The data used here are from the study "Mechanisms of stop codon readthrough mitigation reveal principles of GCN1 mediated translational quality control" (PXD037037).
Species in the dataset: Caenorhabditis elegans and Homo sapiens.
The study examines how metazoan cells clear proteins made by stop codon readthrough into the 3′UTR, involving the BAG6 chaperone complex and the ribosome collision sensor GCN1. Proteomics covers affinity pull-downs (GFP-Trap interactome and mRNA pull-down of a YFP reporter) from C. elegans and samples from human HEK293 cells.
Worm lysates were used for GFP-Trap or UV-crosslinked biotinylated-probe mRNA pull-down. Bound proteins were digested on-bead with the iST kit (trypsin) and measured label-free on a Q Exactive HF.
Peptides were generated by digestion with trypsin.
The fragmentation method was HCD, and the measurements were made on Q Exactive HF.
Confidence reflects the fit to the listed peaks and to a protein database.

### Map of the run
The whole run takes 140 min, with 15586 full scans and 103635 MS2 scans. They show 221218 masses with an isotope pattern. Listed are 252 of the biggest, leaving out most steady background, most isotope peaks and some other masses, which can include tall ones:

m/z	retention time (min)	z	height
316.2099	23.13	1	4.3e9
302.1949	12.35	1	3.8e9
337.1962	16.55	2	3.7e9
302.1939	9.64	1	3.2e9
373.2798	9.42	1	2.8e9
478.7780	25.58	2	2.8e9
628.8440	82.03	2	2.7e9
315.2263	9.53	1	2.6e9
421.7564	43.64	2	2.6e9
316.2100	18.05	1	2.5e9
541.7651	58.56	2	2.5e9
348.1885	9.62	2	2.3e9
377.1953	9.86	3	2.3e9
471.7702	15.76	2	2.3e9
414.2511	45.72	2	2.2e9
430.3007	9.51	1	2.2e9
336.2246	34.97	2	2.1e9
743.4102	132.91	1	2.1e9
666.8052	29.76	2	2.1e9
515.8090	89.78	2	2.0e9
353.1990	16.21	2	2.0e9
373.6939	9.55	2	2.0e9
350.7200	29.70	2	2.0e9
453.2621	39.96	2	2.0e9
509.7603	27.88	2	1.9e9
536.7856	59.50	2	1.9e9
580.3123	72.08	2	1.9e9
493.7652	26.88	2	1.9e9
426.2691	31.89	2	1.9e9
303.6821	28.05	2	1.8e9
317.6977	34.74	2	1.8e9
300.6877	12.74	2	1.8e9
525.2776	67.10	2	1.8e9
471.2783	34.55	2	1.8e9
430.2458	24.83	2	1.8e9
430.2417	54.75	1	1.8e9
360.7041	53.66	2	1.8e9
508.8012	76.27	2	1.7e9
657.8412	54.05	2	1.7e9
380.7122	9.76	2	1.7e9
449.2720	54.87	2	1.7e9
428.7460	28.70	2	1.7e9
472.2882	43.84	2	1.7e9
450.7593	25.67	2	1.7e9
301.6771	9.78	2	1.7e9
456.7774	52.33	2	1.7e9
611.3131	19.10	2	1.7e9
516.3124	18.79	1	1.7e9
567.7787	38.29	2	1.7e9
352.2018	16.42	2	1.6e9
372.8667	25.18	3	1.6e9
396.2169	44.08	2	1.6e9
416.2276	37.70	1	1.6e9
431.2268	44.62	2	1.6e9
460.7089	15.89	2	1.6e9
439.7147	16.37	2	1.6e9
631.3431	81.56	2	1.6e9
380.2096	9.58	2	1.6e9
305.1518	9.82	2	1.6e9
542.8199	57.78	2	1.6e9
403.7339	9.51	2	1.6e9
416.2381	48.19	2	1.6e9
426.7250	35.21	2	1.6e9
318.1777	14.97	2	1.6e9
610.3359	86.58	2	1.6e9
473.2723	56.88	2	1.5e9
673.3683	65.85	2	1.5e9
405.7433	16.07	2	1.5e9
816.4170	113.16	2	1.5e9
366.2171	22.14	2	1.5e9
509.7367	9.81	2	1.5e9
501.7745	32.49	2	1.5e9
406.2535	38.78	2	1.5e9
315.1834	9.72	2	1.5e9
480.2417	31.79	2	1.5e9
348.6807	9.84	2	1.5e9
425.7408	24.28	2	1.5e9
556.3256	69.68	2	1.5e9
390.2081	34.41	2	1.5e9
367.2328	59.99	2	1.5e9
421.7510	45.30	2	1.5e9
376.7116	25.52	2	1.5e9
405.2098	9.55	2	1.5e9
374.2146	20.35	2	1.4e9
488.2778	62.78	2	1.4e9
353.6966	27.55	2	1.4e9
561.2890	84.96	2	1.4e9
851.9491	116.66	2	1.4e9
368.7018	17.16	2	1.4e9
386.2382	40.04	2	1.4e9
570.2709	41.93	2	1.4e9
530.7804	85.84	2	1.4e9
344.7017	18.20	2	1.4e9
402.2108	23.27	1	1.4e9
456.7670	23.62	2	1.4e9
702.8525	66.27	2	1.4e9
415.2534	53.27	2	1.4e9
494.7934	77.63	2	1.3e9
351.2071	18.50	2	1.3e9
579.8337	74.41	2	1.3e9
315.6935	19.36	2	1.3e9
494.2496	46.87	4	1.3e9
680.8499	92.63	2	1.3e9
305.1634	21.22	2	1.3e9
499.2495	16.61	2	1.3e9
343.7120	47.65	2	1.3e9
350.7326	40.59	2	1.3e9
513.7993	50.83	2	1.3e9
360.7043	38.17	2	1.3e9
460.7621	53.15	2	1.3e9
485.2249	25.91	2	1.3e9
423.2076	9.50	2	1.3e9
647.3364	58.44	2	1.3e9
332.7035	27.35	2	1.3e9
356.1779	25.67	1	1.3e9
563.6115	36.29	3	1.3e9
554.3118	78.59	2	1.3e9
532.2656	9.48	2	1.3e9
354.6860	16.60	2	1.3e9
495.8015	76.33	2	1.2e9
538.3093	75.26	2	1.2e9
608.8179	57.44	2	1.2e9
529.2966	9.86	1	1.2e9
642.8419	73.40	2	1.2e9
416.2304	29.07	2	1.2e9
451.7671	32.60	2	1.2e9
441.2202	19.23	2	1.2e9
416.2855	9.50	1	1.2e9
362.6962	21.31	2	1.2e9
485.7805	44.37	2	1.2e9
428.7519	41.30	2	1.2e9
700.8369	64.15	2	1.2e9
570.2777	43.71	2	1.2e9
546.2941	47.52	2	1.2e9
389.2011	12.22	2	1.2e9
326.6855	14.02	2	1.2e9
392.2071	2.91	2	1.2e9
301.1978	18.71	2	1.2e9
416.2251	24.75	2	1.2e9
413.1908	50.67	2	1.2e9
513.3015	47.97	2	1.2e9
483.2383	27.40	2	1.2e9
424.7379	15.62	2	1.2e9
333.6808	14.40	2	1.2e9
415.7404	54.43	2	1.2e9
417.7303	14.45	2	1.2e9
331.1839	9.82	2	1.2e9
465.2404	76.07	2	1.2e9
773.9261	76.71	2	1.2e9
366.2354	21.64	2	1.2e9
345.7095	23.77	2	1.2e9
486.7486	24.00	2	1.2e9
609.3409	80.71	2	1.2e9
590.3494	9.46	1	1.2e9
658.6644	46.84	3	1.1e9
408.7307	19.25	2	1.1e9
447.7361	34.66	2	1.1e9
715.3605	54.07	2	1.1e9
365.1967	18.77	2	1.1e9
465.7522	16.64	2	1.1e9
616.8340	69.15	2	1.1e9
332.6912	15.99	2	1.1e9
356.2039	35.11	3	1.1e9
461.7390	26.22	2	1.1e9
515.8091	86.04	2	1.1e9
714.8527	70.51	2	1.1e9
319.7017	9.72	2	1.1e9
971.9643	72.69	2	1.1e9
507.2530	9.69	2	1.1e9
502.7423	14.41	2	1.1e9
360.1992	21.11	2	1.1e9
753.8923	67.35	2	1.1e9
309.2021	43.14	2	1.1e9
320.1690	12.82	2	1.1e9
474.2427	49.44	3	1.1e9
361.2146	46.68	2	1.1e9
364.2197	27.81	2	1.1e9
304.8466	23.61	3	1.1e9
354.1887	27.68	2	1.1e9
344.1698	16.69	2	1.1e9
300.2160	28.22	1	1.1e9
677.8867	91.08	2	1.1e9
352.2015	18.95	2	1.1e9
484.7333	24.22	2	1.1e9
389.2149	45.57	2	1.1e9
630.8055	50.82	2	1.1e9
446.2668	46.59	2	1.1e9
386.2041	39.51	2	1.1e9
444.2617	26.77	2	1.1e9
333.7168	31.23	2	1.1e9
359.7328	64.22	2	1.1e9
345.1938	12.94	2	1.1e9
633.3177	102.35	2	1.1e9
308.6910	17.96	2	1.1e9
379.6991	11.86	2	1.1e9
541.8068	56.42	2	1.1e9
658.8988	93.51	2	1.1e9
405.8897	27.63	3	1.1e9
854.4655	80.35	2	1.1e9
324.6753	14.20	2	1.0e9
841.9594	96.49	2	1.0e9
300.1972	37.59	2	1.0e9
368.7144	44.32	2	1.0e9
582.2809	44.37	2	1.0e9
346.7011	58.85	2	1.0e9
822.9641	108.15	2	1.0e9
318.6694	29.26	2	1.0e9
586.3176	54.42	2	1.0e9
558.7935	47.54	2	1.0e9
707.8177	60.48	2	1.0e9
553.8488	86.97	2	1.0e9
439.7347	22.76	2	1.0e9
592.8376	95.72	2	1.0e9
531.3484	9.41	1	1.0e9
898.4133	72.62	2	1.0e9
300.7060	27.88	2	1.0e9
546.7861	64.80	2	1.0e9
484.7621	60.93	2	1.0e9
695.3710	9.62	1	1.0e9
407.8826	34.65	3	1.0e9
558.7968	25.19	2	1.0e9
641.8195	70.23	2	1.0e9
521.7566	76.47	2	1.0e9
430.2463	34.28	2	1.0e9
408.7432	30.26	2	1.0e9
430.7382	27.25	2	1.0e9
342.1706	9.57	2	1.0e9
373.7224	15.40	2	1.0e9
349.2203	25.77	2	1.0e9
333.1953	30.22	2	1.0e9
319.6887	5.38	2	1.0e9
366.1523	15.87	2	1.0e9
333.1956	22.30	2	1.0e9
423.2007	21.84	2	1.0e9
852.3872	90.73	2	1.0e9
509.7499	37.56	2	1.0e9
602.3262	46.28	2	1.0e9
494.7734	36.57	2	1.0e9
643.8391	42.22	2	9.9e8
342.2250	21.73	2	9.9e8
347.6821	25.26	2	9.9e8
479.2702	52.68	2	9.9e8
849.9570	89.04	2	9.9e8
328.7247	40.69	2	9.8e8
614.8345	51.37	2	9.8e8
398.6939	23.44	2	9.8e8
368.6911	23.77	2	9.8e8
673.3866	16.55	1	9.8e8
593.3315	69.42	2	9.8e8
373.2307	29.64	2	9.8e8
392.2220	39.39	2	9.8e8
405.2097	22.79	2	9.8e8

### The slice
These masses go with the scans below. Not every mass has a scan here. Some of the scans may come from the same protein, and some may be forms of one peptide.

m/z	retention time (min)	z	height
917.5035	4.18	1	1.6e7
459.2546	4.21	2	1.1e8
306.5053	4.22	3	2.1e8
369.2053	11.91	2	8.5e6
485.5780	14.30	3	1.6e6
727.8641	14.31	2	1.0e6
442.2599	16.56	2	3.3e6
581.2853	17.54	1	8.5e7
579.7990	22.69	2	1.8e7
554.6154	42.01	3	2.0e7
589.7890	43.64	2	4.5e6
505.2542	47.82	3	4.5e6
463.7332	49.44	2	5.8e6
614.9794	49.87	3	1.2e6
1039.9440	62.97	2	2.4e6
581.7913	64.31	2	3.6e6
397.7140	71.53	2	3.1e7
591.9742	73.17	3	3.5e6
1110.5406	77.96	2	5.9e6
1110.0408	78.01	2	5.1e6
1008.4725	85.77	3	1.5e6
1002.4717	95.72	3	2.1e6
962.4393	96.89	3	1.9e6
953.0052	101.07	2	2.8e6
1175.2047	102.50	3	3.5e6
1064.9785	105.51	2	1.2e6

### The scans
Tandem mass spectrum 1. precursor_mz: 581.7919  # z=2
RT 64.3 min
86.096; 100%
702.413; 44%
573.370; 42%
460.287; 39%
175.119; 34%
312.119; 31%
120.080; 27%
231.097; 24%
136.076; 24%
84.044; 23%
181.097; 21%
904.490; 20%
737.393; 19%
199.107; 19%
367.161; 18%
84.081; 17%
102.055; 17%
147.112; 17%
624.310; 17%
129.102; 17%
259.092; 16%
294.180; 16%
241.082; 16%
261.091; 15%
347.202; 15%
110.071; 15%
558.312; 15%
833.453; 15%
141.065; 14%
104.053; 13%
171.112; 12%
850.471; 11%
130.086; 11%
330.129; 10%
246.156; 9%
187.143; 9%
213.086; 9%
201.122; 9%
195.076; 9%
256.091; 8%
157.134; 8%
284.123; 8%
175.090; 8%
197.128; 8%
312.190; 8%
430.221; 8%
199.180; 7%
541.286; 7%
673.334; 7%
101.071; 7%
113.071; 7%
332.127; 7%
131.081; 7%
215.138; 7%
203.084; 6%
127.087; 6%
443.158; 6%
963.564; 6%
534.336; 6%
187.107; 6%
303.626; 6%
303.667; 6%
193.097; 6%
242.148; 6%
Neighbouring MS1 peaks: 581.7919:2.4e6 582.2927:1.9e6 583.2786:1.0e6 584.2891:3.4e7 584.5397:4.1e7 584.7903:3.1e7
Putative peptide: EEAMEILTAR - 99%
Peak labels: immonium E-18 (84.04), immonium L/I (86.10), a1 (102.06), immonium M (104.05), int AM-28 (175.09), y1 (175.12), int LT-28 (187.14), int LT-18 (197.13), int AM (203.08), int LT (215.14), a2 (231.10), b2-18 (241.08), y2 (246.16), b2 (259.09), int ME (261.09), b3-18 (312.12), b3 (330.13), int EAM (332.13), y3 (347.20), b4-18 (443.16), y4 (460.29), y5 (573.37), y6 (702.41), y7 (833.45), y8 (904.49)

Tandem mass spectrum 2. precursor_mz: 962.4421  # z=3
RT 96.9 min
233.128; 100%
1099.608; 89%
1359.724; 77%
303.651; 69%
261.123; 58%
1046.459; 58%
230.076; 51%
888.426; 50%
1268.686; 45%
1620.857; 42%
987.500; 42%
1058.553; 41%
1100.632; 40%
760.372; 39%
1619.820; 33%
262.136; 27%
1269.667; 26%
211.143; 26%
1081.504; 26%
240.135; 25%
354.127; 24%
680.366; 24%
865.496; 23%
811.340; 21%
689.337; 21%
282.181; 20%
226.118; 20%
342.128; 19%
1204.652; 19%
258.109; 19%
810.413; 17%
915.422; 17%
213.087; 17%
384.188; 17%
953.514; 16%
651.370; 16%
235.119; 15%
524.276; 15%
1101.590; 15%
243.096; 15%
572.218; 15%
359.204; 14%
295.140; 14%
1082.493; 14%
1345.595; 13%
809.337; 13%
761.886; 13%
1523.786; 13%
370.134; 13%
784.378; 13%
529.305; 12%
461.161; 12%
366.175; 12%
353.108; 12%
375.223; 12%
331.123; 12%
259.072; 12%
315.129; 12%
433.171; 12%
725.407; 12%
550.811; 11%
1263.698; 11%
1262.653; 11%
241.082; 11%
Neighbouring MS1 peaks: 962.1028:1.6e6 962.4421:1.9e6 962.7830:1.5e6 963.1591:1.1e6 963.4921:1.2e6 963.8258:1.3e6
Putative peptide: PLLC[Carbamidomethyl]HYMMPDEETPLAVQAC[Carbamidomethyl]GLSPR - 90%
Peak labels: b2 (211.14), int PLA (282.18), int PDE (342.13), y3 (359.20), int C[Carbamidomethyl]HY (461.16), y5 (529.31), int PDEET (572.22), y6 (689.34), y7 (760.37), b6 (784.38), b13^2 (809.34), y8 (888.43), b7 (915.42), y9 (987.50), b8 (1046.46), y10 (1058.55), y12 (1268.69)

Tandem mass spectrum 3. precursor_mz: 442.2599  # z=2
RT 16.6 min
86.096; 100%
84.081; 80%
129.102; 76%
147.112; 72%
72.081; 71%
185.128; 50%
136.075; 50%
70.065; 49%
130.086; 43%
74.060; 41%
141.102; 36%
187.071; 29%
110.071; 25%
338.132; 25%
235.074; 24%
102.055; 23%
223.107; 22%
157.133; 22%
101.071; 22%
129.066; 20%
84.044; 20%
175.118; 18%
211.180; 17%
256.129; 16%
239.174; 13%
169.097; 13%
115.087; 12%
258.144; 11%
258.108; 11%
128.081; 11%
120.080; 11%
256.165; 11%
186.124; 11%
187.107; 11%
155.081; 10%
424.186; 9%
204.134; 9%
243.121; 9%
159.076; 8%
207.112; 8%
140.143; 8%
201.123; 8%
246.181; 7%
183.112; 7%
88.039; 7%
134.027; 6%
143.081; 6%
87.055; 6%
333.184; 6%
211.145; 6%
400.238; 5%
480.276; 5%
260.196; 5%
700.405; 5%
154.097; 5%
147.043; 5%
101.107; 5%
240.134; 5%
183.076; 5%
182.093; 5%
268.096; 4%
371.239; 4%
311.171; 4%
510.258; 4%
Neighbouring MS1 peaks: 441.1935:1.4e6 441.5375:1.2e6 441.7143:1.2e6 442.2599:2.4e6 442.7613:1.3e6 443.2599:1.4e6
Putative peptide: not identified

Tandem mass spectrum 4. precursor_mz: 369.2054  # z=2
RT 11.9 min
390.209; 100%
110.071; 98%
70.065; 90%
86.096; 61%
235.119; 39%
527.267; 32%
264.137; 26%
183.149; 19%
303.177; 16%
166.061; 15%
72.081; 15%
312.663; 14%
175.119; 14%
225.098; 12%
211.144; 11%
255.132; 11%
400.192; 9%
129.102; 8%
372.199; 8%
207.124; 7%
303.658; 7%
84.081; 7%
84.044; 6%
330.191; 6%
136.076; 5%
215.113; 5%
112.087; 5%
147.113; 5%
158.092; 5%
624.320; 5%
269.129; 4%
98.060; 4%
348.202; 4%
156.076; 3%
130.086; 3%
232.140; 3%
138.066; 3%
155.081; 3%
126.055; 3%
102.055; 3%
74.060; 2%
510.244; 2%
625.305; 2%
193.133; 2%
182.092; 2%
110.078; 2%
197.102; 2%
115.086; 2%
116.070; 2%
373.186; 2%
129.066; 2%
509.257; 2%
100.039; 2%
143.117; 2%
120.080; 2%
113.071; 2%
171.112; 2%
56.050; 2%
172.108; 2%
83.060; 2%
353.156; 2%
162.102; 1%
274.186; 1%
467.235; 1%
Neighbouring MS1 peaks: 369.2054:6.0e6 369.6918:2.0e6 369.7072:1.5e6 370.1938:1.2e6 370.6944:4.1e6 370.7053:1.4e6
Putative peptide: LPHSAGR - 99%
Peak labels: immonium P (70.07), immonium L/I (86.10), immonium H (110.07), immonium R-17 (112.09), int AG (129.07), y1-17 (158.09), y1 (175.12), a2 (183.15), b2-18 (193.13), int HS-28 (197.10), int PH-28 (207.12), b2 (211.14), y2-17 (215.11), int HS (225.10), y2 (232.14), int PH (235.12), y5-18^2 (255.13), y5^2 (264.14), y3 (303.18), y6-18^2 (303.66), y6^2 (312.66), b3-18 (330.19), b3 (348.20), int HSAG (353.16), y4-18 (372.20), y4-17 (373.19), y4 (390.21), y5-18 (509.26), y5-17 (510.24), y5 (527.27), y6 (624.32)

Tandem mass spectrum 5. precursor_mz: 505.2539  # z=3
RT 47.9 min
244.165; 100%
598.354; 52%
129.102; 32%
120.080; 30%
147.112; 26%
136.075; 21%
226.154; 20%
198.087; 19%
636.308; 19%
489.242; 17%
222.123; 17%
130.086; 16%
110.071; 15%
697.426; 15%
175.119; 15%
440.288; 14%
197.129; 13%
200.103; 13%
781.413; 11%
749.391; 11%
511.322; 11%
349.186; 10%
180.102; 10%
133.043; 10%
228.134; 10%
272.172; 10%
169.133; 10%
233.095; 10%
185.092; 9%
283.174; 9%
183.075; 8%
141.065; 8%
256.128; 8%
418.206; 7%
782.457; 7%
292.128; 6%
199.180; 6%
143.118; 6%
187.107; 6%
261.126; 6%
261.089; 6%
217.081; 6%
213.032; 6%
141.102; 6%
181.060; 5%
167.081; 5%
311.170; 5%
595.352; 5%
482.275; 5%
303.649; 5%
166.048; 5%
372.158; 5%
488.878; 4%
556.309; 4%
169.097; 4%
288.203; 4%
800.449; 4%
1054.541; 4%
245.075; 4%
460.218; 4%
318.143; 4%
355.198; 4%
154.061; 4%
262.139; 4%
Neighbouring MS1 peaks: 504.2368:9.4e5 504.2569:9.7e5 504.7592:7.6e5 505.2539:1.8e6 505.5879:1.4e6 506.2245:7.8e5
Putative peptide: AQIM[Oxidation]LC[Carbamidomethyl]GEITHPK - 99%
Peak labels: immonium H (110.07), y1-18 (129.10), y1-17 (130.09), immonium C(cam) (133.04), y1 (147.11), b2-17 (183.08), b2 (200.10), y2-18 (226.15), y2 (244.17), b4 (460.22), y4 (482.28), y5 (595.35), y7 (781.41), y9 (1054.54)

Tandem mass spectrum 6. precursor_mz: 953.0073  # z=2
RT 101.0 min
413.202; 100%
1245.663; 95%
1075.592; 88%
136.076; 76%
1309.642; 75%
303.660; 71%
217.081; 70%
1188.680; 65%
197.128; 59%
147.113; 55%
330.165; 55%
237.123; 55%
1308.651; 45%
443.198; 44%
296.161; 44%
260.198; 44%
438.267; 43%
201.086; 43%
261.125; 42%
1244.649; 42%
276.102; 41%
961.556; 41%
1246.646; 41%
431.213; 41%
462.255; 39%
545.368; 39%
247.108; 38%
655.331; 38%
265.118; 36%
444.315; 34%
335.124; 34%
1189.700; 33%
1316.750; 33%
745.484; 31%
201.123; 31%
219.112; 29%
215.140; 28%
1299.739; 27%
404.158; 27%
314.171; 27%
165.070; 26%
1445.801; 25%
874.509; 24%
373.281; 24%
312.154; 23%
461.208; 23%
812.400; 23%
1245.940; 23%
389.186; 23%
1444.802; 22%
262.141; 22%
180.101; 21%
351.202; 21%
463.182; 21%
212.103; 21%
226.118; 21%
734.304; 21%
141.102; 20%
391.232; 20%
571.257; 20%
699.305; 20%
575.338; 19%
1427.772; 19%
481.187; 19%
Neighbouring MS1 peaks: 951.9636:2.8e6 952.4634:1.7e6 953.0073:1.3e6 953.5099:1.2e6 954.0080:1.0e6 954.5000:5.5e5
Putative peptide: EALM[Oxidation]QQLNSESLTALLK - 90%
Peak labels: y1 (147.11), b2 (201.09), y2 (260.20), b3-18 (296.16), b3 (314.17), y3 (373.28), int LM[Oxidation]Q (389.19), int M[Oxidation]QQ (404.16), b4-18 (443.20), y4 (444.32), b4 (461.21), y5 (545.37), b5-18 (571.26), b6-18 (699.31), y7 (745.48), b7-18 (812.40), y8 (874.51), y9 (961.56), y10 (1075.59), y11 (1188.68), y12 (1316.75), y13-17 (1427.77), y13 (1444.80), y13+i (1445.80)
Likely also present: TDITYPAGFM[Oxidation]DVISIDK (2+), giving b2 (217.08), y2 (262.14), b3 (330.17), b4 (431.21), y4 (462.26), y5 (575.34), y12 (1308.65)

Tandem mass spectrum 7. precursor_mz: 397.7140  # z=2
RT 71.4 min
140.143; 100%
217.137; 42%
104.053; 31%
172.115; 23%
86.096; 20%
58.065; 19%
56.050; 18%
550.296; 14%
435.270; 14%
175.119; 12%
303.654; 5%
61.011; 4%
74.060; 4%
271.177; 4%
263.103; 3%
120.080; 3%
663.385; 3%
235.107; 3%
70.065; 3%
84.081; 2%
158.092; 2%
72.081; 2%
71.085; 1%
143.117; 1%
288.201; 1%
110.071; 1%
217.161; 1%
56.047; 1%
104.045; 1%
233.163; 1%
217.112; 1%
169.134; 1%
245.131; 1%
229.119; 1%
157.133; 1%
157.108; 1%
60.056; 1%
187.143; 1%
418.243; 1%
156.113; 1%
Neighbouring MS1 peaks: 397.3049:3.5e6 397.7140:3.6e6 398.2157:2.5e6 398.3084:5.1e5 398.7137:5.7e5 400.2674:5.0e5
Putative peptide: no reliable match

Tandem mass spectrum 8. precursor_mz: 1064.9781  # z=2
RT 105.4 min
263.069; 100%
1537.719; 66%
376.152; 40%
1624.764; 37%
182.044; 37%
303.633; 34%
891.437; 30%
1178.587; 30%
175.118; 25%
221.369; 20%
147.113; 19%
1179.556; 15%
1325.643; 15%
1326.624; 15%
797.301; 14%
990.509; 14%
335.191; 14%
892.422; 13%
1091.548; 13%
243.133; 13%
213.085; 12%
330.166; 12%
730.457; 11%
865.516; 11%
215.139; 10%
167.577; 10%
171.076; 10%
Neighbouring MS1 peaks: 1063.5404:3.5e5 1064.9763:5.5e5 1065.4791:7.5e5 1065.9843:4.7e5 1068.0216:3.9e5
Putative peptide: DM[Oxidation]LESPDFSTVLNTC[Carbamidomethyl]LN[Deamidated]R - 65% / DM[Oxidation]LESPDFSTVLN[Deamidated]TC[Carbamidomethyl]LNR - 30%
The doubt is over which residue is modified.
Peak labels (first sequence): y1 (175.12), int PD (213.09), int LE-28 (215.14), int LE (243.13), b2 (263.07), int LES (330.17), b3 (376.15), y7 (891.44), y8 (990.51), y9 (1091.55), y10 (1178.59), y11 (1325.64), y13 (1537.72), y14 (1624.76)

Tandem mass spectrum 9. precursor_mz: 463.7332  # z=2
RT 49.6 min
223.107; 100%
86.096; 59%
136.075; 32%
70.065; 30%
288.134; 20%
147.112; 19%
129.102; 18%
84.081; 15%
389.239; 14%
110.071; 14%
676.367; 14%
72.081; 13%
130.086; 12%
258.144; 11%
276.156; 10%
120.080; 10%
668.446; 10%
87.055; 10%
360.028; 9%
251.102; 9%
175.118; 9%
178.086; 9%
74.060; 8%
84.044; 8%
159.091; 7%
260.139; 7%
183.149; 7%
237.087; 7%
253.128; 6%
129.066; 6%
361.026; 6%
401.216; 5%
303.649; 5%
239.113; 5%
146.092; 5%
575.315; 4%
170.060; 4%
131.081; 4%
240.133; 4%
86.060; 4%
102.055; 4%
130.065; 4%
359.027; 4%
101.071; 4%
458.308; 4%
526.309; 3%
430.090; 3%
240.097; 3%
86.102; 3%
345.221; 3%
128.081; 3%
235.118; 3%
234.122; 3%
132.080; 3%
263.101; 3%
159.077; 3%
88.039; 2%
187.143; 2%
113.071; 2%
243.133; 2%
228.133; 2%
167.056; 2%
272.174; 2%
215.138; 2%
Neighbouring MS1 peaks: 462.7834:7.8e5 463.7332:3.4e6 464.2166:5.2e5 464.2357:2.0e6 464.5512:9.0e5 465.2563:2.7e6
Putative peptide: SYTWLEK - 99%
Peak labels: immonium T (74.06), immonium E-18 (84.04), immonium K-17 (84.08), immonium L/I (86.10), immonium E (102.06), y1-18 (129.10), y1-17 (130.09), immonium Y (136.08), y1 (147.11), immonium W (159.09), int LE-28 (215.14), a2 (223.11), int LE (243.13), b2 (251.10), y2-18 (258.14), int TW-28 (260.14), y2 (276.16), int TW (288.13), y3 (389.24), int TWL (401.22), y4 (575.32), y5 (676.37)

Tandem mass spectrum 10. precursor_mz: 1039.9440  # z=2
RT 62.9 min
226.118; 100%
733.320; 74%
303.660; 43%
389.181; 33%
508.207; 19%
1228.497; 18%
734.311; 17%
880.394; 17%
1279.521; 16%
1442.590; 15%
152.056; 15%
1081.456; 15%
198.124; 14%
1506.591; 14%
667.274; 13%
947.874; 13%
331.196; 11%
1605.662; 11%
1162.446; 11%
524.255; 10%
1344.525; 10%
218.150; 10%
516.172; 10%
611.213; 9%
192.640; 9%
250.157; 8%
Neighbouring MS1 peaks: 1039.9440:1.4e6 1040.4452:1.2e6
Putative peptide: IAPQYYDM[Oxidation]SNFPQ[Deamidated]C[Carbamidomethyl]EAK - 65% / none of these - 35%
Peak labels: y2 (218.15), int PQY (389.18), int PQYYD (667.27), y6 (733.32), y7 (880.39), y15^2 (947.87), y9 (1081.46), y10 (1228.50), y11-64 (1279.52), y12-64 (1442.59), y12 (1506.59), y13-64 (1605.66)

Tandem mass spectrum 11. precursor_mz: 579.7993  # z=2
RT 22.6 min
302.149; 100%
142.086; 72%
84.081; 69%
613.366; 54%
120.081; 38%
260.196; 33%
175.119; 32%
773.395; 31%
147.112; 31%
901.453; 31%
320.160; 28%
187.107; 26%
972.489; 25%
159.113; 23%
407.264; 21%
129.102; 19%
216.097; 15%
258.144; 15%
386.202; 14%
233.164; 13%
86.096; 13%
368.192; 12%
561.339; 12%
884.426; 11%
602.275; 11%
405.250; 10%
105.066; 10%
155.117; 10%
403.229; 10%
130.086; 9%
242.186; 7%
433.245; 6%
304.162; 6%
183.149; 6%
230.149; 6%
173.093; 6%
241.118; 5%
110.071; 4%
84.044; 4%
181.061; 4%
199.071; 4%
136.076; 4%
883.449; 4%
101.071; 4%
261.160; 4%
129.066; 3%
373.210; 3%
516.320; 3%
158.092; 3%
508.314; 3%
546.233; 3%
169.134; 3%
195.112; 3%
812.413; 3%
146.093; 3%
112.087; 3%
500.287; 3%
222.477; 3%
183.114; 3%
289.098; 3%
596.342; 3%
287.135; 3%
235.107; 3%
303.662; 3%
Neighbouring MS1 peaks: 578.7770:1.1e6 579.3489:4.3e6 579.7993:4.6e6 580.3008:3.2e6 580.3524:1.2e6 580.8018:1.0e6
Putative peptide: K[Carboxymethyl]AQC[Carbamidomethyl]PIVER - 75% / none of these - 25%
Peak labels: immonium E-18 (84.04), immonium L/I (86.10), immonium Q (101.07), immonium R-17 (112.09), y1-17 (158.09), a1 (159.11), y1 (175.12), a2 (230.15), b2-17 (241.12), b2 (258.14), y2-17 (287.14), y2 (304.16), b3-18 (368.19), b3 (386.20), y3 (403.23), b4 (546.23), y5-17 (596.34), y5 (613.37), y6 (773.40), y7-18 (883.45), y7-17 (884.43), y7 (901.45), y8 (972.49)

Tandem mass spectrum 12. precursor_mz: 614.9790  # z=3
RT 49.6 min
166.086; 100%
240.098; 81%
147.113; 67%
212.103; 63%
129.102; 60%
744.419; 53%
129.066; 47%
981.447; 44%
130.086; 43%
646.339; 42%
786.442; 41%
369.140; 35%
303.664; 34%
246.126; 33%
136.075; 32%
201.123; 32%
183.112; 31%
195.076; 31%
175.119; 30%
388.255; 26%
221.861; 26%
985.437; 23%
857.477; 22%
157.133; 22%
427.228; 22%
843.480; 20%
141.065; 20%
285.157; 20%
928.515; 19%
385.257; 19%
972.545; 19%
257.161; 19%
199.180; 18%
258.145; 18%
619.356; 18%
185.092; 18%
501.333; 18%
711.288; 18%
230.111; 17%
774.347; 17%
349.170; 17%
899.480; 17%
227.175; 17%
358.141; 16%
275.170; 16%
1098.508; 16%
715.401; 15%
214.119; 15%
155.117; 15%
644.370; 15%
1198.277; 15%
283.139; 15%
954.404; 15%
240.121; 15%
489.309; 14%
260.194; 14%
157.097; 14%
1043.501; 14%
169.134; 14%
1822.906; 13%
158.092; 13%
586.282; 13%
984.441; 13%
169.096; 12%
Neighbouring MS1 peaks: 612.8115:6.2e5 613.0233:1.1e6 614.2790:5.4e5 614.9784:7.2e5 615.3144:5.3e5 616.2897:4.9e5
Putative peptide: GASGTREDPNLVPSISN[Deamidated]K - 85% / none of these - 15%
Peak labels: b2 (129.07), y1-18 (129.10), y1-17 (130.09), y1 (147.11), y3-18^2 (166.09), y3 (349.17), y6 (646.34), b8 (774.35), y9 (972.55), b10 (985.44), b11 (1098.51)

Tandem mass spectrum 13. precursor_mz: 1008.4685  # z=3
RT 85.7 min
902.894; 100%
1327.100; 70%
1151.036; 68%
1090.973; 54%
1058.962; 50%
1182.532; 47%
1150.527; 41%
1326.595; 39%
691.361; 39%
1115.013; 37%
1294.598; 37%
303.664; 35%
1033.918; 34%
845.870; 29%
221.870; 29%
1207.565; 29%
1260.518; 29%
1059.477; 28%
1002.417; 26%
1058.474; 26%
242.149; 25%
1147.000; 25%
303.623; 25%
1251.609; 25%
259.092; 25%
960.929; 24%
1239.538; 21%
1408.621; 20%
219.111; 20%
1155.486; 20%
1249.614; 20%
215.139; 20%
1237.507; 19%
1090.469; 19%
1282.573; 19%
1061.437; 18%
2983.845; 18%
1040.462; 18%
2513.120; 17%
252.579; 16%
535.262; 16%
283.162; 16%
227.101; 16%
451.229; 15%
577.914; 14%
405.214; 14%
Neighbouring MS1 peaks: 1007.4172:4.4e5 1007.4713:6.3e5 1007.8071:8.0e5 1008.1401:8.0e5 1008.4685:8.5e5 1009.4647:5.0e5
Putative peptide: GLAQSSLALLM[Oxidation]DNPGEENAASEDRWSSR selected as M+3 - 65% / GLAQ[Deamidated]SSLALLM[Oxidation]DNPGEENAASEDRWSSR selected as M+2 - 20%
Deamidation and a 13C precursor both add about 1 Da.
Peak labels (first sequence): b3 (242.15), y4 (535.26), y5 (691.36), y15^2 (845.87), y16^2 (902.89), y18^2 (1033.92), y19-64^2 (1058.47), y19^2 (1090.47), y19^2+i (1090.97), y20-64^2 (1115.01), y20^2 (1147.00), y21-64^2 (1150.53), y21-64^2+i (1151.04), y21^2 (1182.53), y23^2 (1282.57)

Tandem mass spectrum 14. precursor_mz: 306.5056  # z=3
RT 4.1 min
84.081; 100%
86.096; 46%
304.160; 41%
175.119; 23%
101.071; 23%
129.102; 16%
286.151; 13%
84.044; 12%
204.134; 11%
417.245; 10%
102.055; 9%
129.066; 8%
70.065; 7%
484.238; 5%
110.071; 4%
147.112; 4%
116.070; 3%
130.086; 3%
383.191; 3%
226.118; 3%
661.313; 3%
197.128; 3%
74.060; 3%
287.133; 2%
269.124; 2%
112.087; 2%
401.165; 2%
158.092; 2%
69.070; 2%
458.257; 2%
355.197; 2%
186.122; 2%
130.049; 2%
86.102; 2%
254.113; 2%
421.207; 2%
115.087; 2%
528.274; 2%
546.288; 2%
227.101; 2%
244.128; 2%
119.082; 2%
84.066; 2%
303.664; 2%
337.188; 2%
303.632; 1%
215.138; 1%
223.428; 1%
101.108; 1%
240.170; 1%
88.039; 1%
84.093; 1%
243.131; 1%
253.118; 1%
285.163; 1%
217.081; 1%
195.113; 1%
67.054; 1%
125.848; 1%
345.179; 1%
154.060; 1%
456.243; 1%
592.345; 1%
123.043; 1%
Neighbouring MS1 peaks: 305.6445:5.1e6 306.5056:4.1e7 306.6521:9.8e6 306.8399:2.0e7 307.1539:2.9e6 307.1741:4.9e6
Putative peptide: KKDELER - 99%
Peak labels: immonium E-18 (84.04), immonium K-17 (84.08), immonium L/I (86.10), immonium D (88.04), a1 (101.11), immonium E (102.06), immonium R-17 (112.09), b2^2 (129.10), y1-17 (158.09), y1 (175.12), int EL-28 (215.14), b2-17 (240.17), int EL (243.13), int KD (244.13), y2-18 (286.15), y2-17 (287.13), y2 (304.16), b3-17 (355.20), y3 (417.25), b4-17 (484.24), y4-18 (528.27), y4 (546.29), y5 (661.31)

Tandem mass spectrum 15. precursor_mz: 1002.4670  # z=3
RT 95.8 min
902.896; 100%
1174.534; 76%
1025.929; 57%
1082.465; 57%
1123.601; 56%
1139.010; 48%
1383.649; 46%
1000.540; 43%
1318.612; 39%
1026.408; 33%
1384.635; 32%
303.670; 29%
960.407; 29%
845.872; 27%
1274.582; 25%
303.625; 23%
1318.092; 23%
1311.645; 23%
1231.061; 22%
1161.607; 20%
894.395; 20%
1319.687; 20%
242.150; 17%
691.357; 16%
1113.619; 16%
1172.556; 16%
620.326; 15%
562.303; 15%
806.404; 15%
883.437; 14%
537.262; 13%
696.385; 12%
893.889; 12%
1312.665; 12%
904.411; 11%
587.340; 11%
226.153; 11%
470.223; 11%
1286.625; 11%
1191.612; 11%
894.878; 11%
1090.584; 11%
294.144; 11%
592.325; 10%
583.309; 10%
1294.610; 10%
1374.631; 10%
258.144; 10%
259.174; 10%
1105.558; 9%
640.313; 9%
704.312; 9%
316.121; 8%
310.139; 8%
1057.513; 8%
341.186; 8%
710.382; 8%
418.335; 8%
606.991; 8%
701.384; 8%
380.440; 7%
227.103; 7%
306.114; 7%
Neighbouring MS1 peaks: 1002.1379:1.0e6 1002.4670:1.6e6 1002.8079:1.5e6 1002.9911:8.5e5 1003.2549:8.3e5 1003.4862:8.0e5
Putative peptide: GLAQSSLALLMDNPGEENAASEDRWSSR selected as M+1 - 90% / GLAQ[Deamidated]SSLALLMDNPGEENAASEDRWSSR - 10%
Deamidation and a 13C precursor both add about 1 Da.
Peak labels (first sequence): b3 (242.15), y5 (691.36), y12^2 (704.31), b8-18 (710.38), y6 (806.40), y15^2 (845.87), y16-18^2 (893.89), y16-17^2 (894.40), y16^2 (902.90), y17^2 (960.41), y18^2 (1025.93), y19^2 (1082.47), y20^2 (1139.01), y21^2 (1174.53), y22^2 (1231.06), y23^2 (1274.58), y24^2 (1318.09)

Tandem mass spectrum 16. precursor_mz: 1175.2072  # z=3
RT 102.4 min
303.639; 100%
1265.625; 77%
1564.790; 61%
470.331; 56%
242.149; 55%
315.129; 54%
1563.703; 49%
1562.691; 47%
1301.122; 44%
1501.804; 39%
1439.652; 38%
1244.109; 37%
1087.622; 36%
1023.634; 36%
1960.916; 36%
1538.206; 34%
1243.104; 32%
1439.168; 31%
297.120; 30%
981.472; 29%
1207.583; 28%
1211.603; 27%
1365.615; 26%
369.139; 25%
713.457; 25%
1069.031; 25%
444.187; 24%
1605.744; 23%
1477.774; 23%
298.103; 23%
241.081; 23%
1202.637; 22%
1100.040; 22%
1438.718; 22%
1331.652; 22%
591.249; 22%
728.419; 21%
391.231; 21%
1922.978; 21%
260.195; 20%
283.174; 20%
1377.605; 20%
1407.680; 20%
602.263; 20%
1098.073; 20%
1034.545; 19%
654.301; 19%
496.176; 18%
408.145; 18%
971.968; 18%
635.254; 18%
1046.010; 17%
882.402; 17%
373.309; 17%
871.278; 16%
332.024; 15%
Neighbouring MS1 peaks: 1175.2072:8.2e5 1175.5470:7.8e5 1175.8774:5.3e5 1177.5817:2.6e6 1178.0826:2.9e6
Putative peptide: GQEAGGFFEDASQYDENLSFQDM[Oxidation]NLSRPLLK selected as M+1 - 85% / none of these - 15%
Peak labels: y2 (260.20), b3-18 (297.12), b3-17 (298.10), b3 (315.13), b4-17 (369.14), y4 (470.33), y6 (713.46), y9 (1087.62), y18^2 (1100.04), y10 (1202.64), y20^2 (1207.58), y21^2 (1243.10), y12 (1477.77), y13 (1564.79)

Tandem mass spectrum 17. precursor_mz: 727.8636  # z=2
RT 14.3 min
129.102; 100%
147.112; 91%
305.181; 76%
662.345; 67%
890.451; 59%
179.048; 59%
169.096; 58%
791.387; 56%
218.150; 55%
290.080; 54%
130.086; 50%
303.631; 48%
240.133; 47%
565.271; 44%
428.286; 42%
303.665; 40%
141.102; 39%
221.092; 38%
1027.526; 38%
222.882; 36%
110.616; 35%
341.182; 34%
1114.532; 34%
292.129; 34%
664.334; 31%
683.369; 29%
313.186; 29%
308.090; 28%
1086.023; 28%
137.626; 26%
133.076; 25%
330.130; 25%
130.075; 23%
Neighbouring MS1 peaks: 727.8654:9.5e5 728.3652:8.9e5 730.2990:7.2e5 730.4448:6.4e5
Putative peptide: PAATSHVEGSGGVSAK - 99%
Peak labels: y1-18 (129.10), y1-17 (130.09), a2 (141.10), y1 (147.11), b2 (169.10), y2 (218.15), b3 (240.13), y3 (305.18), a4 (313.19), b4 (341.18), b6 (565.27), y8 (662.35), b7 (664.33), y9 (791.39), y10 (890.45), y11 (1027.53), y12 (1114.53)

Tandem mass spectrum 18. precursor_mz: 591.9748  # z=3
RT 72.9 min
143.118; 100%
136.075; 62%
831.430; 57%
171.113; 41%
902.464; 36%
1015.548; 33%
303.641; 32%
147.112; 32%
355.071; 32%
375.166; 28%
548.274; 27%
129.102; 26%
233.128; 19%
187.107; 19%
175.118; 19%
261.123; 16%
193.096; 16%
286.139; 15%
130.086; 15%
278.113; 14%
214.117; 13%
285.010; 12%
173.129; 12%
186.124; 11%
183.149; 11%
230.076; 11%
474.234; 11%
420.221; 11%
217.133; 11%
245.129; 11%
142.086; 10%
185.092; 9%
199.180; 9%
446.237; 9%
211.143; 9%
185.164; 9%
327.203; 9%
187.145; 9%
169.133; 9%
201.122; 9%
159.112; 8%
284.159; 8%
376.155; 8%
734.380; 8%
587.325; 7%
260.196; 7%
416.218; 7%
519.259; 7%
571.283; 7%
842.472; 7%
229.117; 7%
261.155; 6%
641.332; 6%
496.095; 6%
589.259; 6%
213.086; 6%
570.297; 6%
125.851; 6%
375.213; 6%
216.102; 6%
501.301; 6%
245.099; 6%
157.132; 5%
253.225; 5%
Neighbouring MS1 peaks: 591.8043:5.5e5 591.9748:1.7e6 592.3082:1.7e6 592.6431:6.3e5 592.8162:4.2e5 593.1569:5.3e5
Putative peptide: GLDPYNVLAPK[Carboxymethyl]GASGTR - 75% / none of these - 25%
Peak labels: immonium Y (136.08), a2 (143.12), b2 (171.11), y1 (175.12), int DP-28 (185.09), int NV-28 (186.12), int LD-28 (201.12), int DP (213.09), int NV (214.12), int LD (229.12), int PY-28 (233.13), int PY (261.12), int YN (278.11), int PK[Carboxymethyl] (284.16), b3 (286.14), int NVL (327.20), int PYN (375.17), y8^2 (416.22), y4 (420.22), y5-17 (474.23), y6 (548.27), y7 (734.38), y8 (831.43), y9 (902.46), y10 (1015.55)

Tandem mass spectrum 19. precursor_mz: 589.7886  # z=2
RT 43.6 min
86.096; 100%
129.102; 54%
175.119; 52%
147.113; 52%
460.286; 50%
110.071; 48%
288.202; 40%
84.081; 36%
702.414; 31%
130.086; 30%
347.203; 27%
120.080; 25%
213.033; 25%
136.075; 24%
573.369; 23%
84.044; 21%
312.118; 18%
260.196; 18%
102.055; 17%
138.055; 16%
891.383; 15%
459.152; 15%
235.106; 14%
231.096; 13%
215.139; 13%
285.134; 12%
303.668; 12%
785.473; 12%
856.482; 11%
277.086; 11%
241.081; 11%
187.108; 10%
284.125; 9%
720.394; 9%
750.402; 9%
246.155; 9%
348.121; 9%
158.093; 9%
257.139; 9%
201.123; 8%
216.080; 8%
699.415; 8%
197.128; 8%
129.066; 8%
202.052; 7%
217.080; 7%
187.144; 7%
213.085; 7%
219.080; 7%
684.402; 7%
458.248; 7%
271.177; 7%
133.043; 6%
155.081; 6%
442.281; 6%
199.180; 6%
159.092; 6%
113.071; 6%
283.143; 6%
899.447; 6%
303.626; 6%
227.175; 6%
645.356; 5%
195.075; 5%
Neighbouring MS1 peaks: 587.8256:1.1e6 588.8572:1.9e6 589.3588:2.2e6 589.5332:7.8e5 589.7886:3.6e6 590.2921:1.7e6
Relative to scan 1, this peptide measures about 15.99 Da heavier. The peaks in common include that scan's y1, y2, y3, y4, y5 and y6.
Putative peptide: EEAM[Oxidation]EILTAR - 99%
Peak labels: immonium E-18 (84.04), immonium L/I (86.10), a1 (102.06), y1-17 (158.09), y1 (175.12), a2 (231.10), b2-18 (241.08), y2 (246.16), b3-18 (312.12), y3 (347.20), int EAM[Oxidation] (348.12), b4-18 (459.15), y4 (460.29), y5 (573.37), y6-18 (684.40), y6 (702.41), y8-64 (856.48)

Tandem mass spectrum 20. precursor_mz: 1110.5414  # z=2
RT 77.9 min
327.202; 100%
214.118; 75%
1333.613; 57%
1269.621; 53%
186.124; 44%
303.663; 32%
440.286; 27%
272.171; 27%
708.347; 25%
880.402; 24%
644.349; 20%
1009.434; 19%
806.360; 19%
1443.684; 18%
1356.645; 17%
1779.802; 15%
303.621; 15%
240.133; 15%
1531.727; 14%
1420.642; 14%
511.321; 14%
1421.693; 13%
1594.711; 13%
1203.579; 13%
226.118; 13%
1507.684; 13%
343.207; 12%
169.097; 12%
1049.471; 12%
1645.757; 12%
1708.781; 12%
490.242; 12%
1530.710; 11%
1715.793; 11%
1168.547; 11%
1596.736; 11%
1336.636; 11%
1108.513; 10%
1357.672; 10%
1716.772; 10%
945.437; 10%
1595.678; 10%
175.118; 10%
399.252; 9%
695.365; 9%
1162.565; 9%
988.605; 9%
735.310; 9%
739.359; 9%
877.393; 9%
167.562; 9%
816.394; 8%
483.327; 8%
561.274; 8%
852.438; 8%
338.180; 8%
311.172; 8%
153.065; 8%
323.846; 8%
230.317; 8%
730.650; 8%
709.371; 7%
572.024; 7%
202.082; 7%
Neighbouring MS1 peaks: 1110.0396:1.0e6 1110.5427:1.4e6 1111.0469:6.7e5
Putative peptide: NVLLANSSSPQVEGDFAM[Oxidation]APR selected as M+1 - 99%
Peak labels: int AP (169.10), y1 (175.12), a2 (186.12), int NS (202.08), b2 (214.12), int PQ (226.12), y2 (272.17), b3 (327.20), y3 (343.21), b4 (440.29), a5 (483.33), y4 (490.24), b5 (511.32), y5 (561.27), y6-64 (644.35), b7-17 (695.37), y6 (708.35), y7-17 (806.36), y8-64 (816.39), y8 (880.40), y9-64 (945.44), y9 (1009.43), y10 (1108.51), y12-64 (1269.62), y12 (1333.61), y13-64 (1356.65), y13 (1420.64), y14-64 (1443.68), y14 (1507.68), y15-64 (1530.71), y15 (1594.71), y16 (1708.78), y17-64 (1715.79), y17 (1779.80)

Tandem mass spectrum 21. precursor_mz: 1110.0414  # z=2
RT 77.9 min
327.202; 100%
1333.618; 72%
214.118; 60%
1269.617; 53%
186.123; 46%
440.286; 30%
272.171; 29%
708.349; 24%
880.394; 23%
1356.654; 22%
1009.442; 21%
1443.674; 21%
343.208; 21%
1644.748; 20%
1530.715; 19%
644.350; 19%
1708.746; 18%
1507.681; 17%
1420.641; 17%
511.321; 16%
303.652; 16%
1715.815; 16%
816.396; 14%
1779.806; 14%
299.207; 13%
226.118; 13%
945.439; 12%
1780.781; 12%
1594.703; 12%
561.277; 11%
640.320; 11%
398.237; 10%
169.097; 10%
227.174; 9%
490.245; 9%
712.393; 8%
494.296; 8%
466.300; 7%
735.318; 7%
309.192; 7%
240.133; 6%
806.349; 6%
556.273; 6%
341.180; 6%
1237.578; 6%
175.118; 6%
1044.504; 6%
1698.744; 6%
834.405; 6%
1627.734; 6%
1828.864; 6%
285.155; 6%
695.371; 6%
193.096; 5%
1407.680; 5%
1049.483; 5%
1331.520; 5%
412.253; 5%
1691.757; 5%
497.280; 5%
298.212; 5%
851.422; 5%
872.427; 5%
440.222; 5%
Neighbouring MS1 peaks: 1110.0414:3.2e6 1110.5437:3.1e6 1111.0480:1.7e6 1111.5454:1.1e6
Putative peptide: NVLLANSSSPQVEGDFAM[Oxidation]APR - 99%
Peak labels: int AP (169.10), y1 (175.12), a2 (186.12), b2 (214.12), int PQ (226.12), int LL (227.17), y2 (272.17), int LLA (298.21), a3 (299.21), b3-18 (309.19), b3 (327.20), y3 (343.21), int LLAN (412.25), b4 (440.29), y4 (490.25), b5-17 (494.30), y5-64 (497.28), b5 (511.32), y5 (561.28), y6-64 (644.35), b7-17 (695.37), y6 (708.35), b7 (712.39), y7-17 (806.35), y8-64 (816.40), y8 (880.39), y9-64 (945.44), y9 (1009.44), y20-17^2 (1044.50), y12-64 (1269.62), y12 (1333.62), y13-64 (1356.65), y13 (1420.64), y14-64 (1443.67), y14 (1507.68), y15-64 (1530.72), y15 (1594.70), y16-64 (1644.75), y16 (1708.75), y17 (1779.81)

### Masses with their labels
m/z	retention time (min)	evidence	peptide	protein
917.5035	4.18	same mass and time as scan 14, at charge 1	KKDELER	RPS5 (or a close relative)
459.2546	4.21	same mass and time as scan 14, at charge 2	KKDELER	RPS5 (or a close relative)
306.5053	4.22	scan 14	KKDELER	RPS5 (or a close relative)
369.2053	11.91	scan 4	LPHSAGR	RPS5 (or a close relative)
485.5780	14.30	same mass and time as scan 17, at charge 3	PAATSHVEGSGGVSAK	ZNF512
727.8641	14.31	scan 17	PAATSHVEGSGGVSAK	ZNF512
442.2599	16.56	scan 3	unlabelled	-
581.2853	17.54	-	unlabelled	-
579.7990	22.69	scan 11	K[Carboxymethyl]AQC[Carbamidomethyl]PIVER (uncertain)	RPS5, if the peptide is right
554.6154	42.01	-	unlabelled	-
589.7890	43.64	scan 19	EEAM[Oxidation]EILTAR	SPATS2L
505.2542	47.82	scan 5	AQIM[Oxidation]LC[Carbamidomethyl]GEITHPK	SPATS2L
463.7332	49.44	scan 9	SYTWLEK	DMAC2
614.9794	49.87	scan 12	GASGTREDPNLVPSISN[Deamidated]K	COX5B
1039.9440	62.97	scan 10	IAPQYYDM[Oxidation]SNFPQ[Deamidated]C[Carbamidomethyl]EAK (uncertain)	DHX15, if the peptide is right
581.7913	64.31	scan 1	EEAMEILTAR	SPATS2L
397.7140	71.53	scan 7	unlabelled	-
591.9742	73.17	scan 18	GLDPYNVLAPK[Carboxymethyl]GASGTR (uncertain)	COX5B, if the peptide is right
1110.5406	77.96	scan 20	NVLLANSSSPQVEGDFAM[Oxidation]APR selected as M+1	ANGEL1
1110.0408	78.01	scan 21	NVLLANSSSPQVEGDFAM[Oxidation]APR	ANGEL1
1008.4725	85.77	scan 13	GLAQSSLALLM[Oxidation]DNPGEENAASEDRWSSR selected as M+3 (uncertain)	ANGEL1
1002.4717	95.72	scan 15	GLAQSSLALLMDNPGEENAASEDRWSSR selected as M+1	ANGEL1
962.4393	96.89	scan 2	PLLC[Carbamidomethyl]HYMMPDEETPLAVQAC[Carbamidomethyl]GLSPR	PEX3
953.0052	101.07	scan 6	EALM[Oxidation]QQLNSESLTALLK	PEX3
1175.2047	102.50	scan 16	GQEAGGFFEDASQYDENLSFQDM[Oxidation]NLSRPLLK selected as M+1	DDX27
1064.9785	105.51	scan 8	DM[Oxidation]LESPDFSTVLNTC[Carbamidomethyl]LN[Deamidated]R (site uncertain)	PEX3

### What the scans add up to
- Scans 1, 5 and 19: 2 peptides of SPATS2-like protein (SPATS2L, Q9NUQ6, Homo sapiens). These scans cover residues 280-289 and 346-358 of its 558 residues.
- Scans 2, 6 and 8: 3 peptides of Peroxisomal biogenesis factor 3 (PEX3, P56589, Homo sapiens). These scans cover residues 78-94, 232-256 and 269-286 of its 373 residues.
- Scans 4 and 14: 2 peptides of Small ribosomal subunit protein uS7 (RPS5, P46782, Homo sapiens). These scans cover residues 49-55 and 192-198 of its 204 residues. Each could also come from a close relative. Scan 11 may belong here too.
- Scans 13, 15, 20 and 21: 2 peptides of Protein angel homolog 1 (ANGEL1, Q9UNK9, Homo sapiens). These scans cover residues 30-50 and 85-112 of its 670 residues.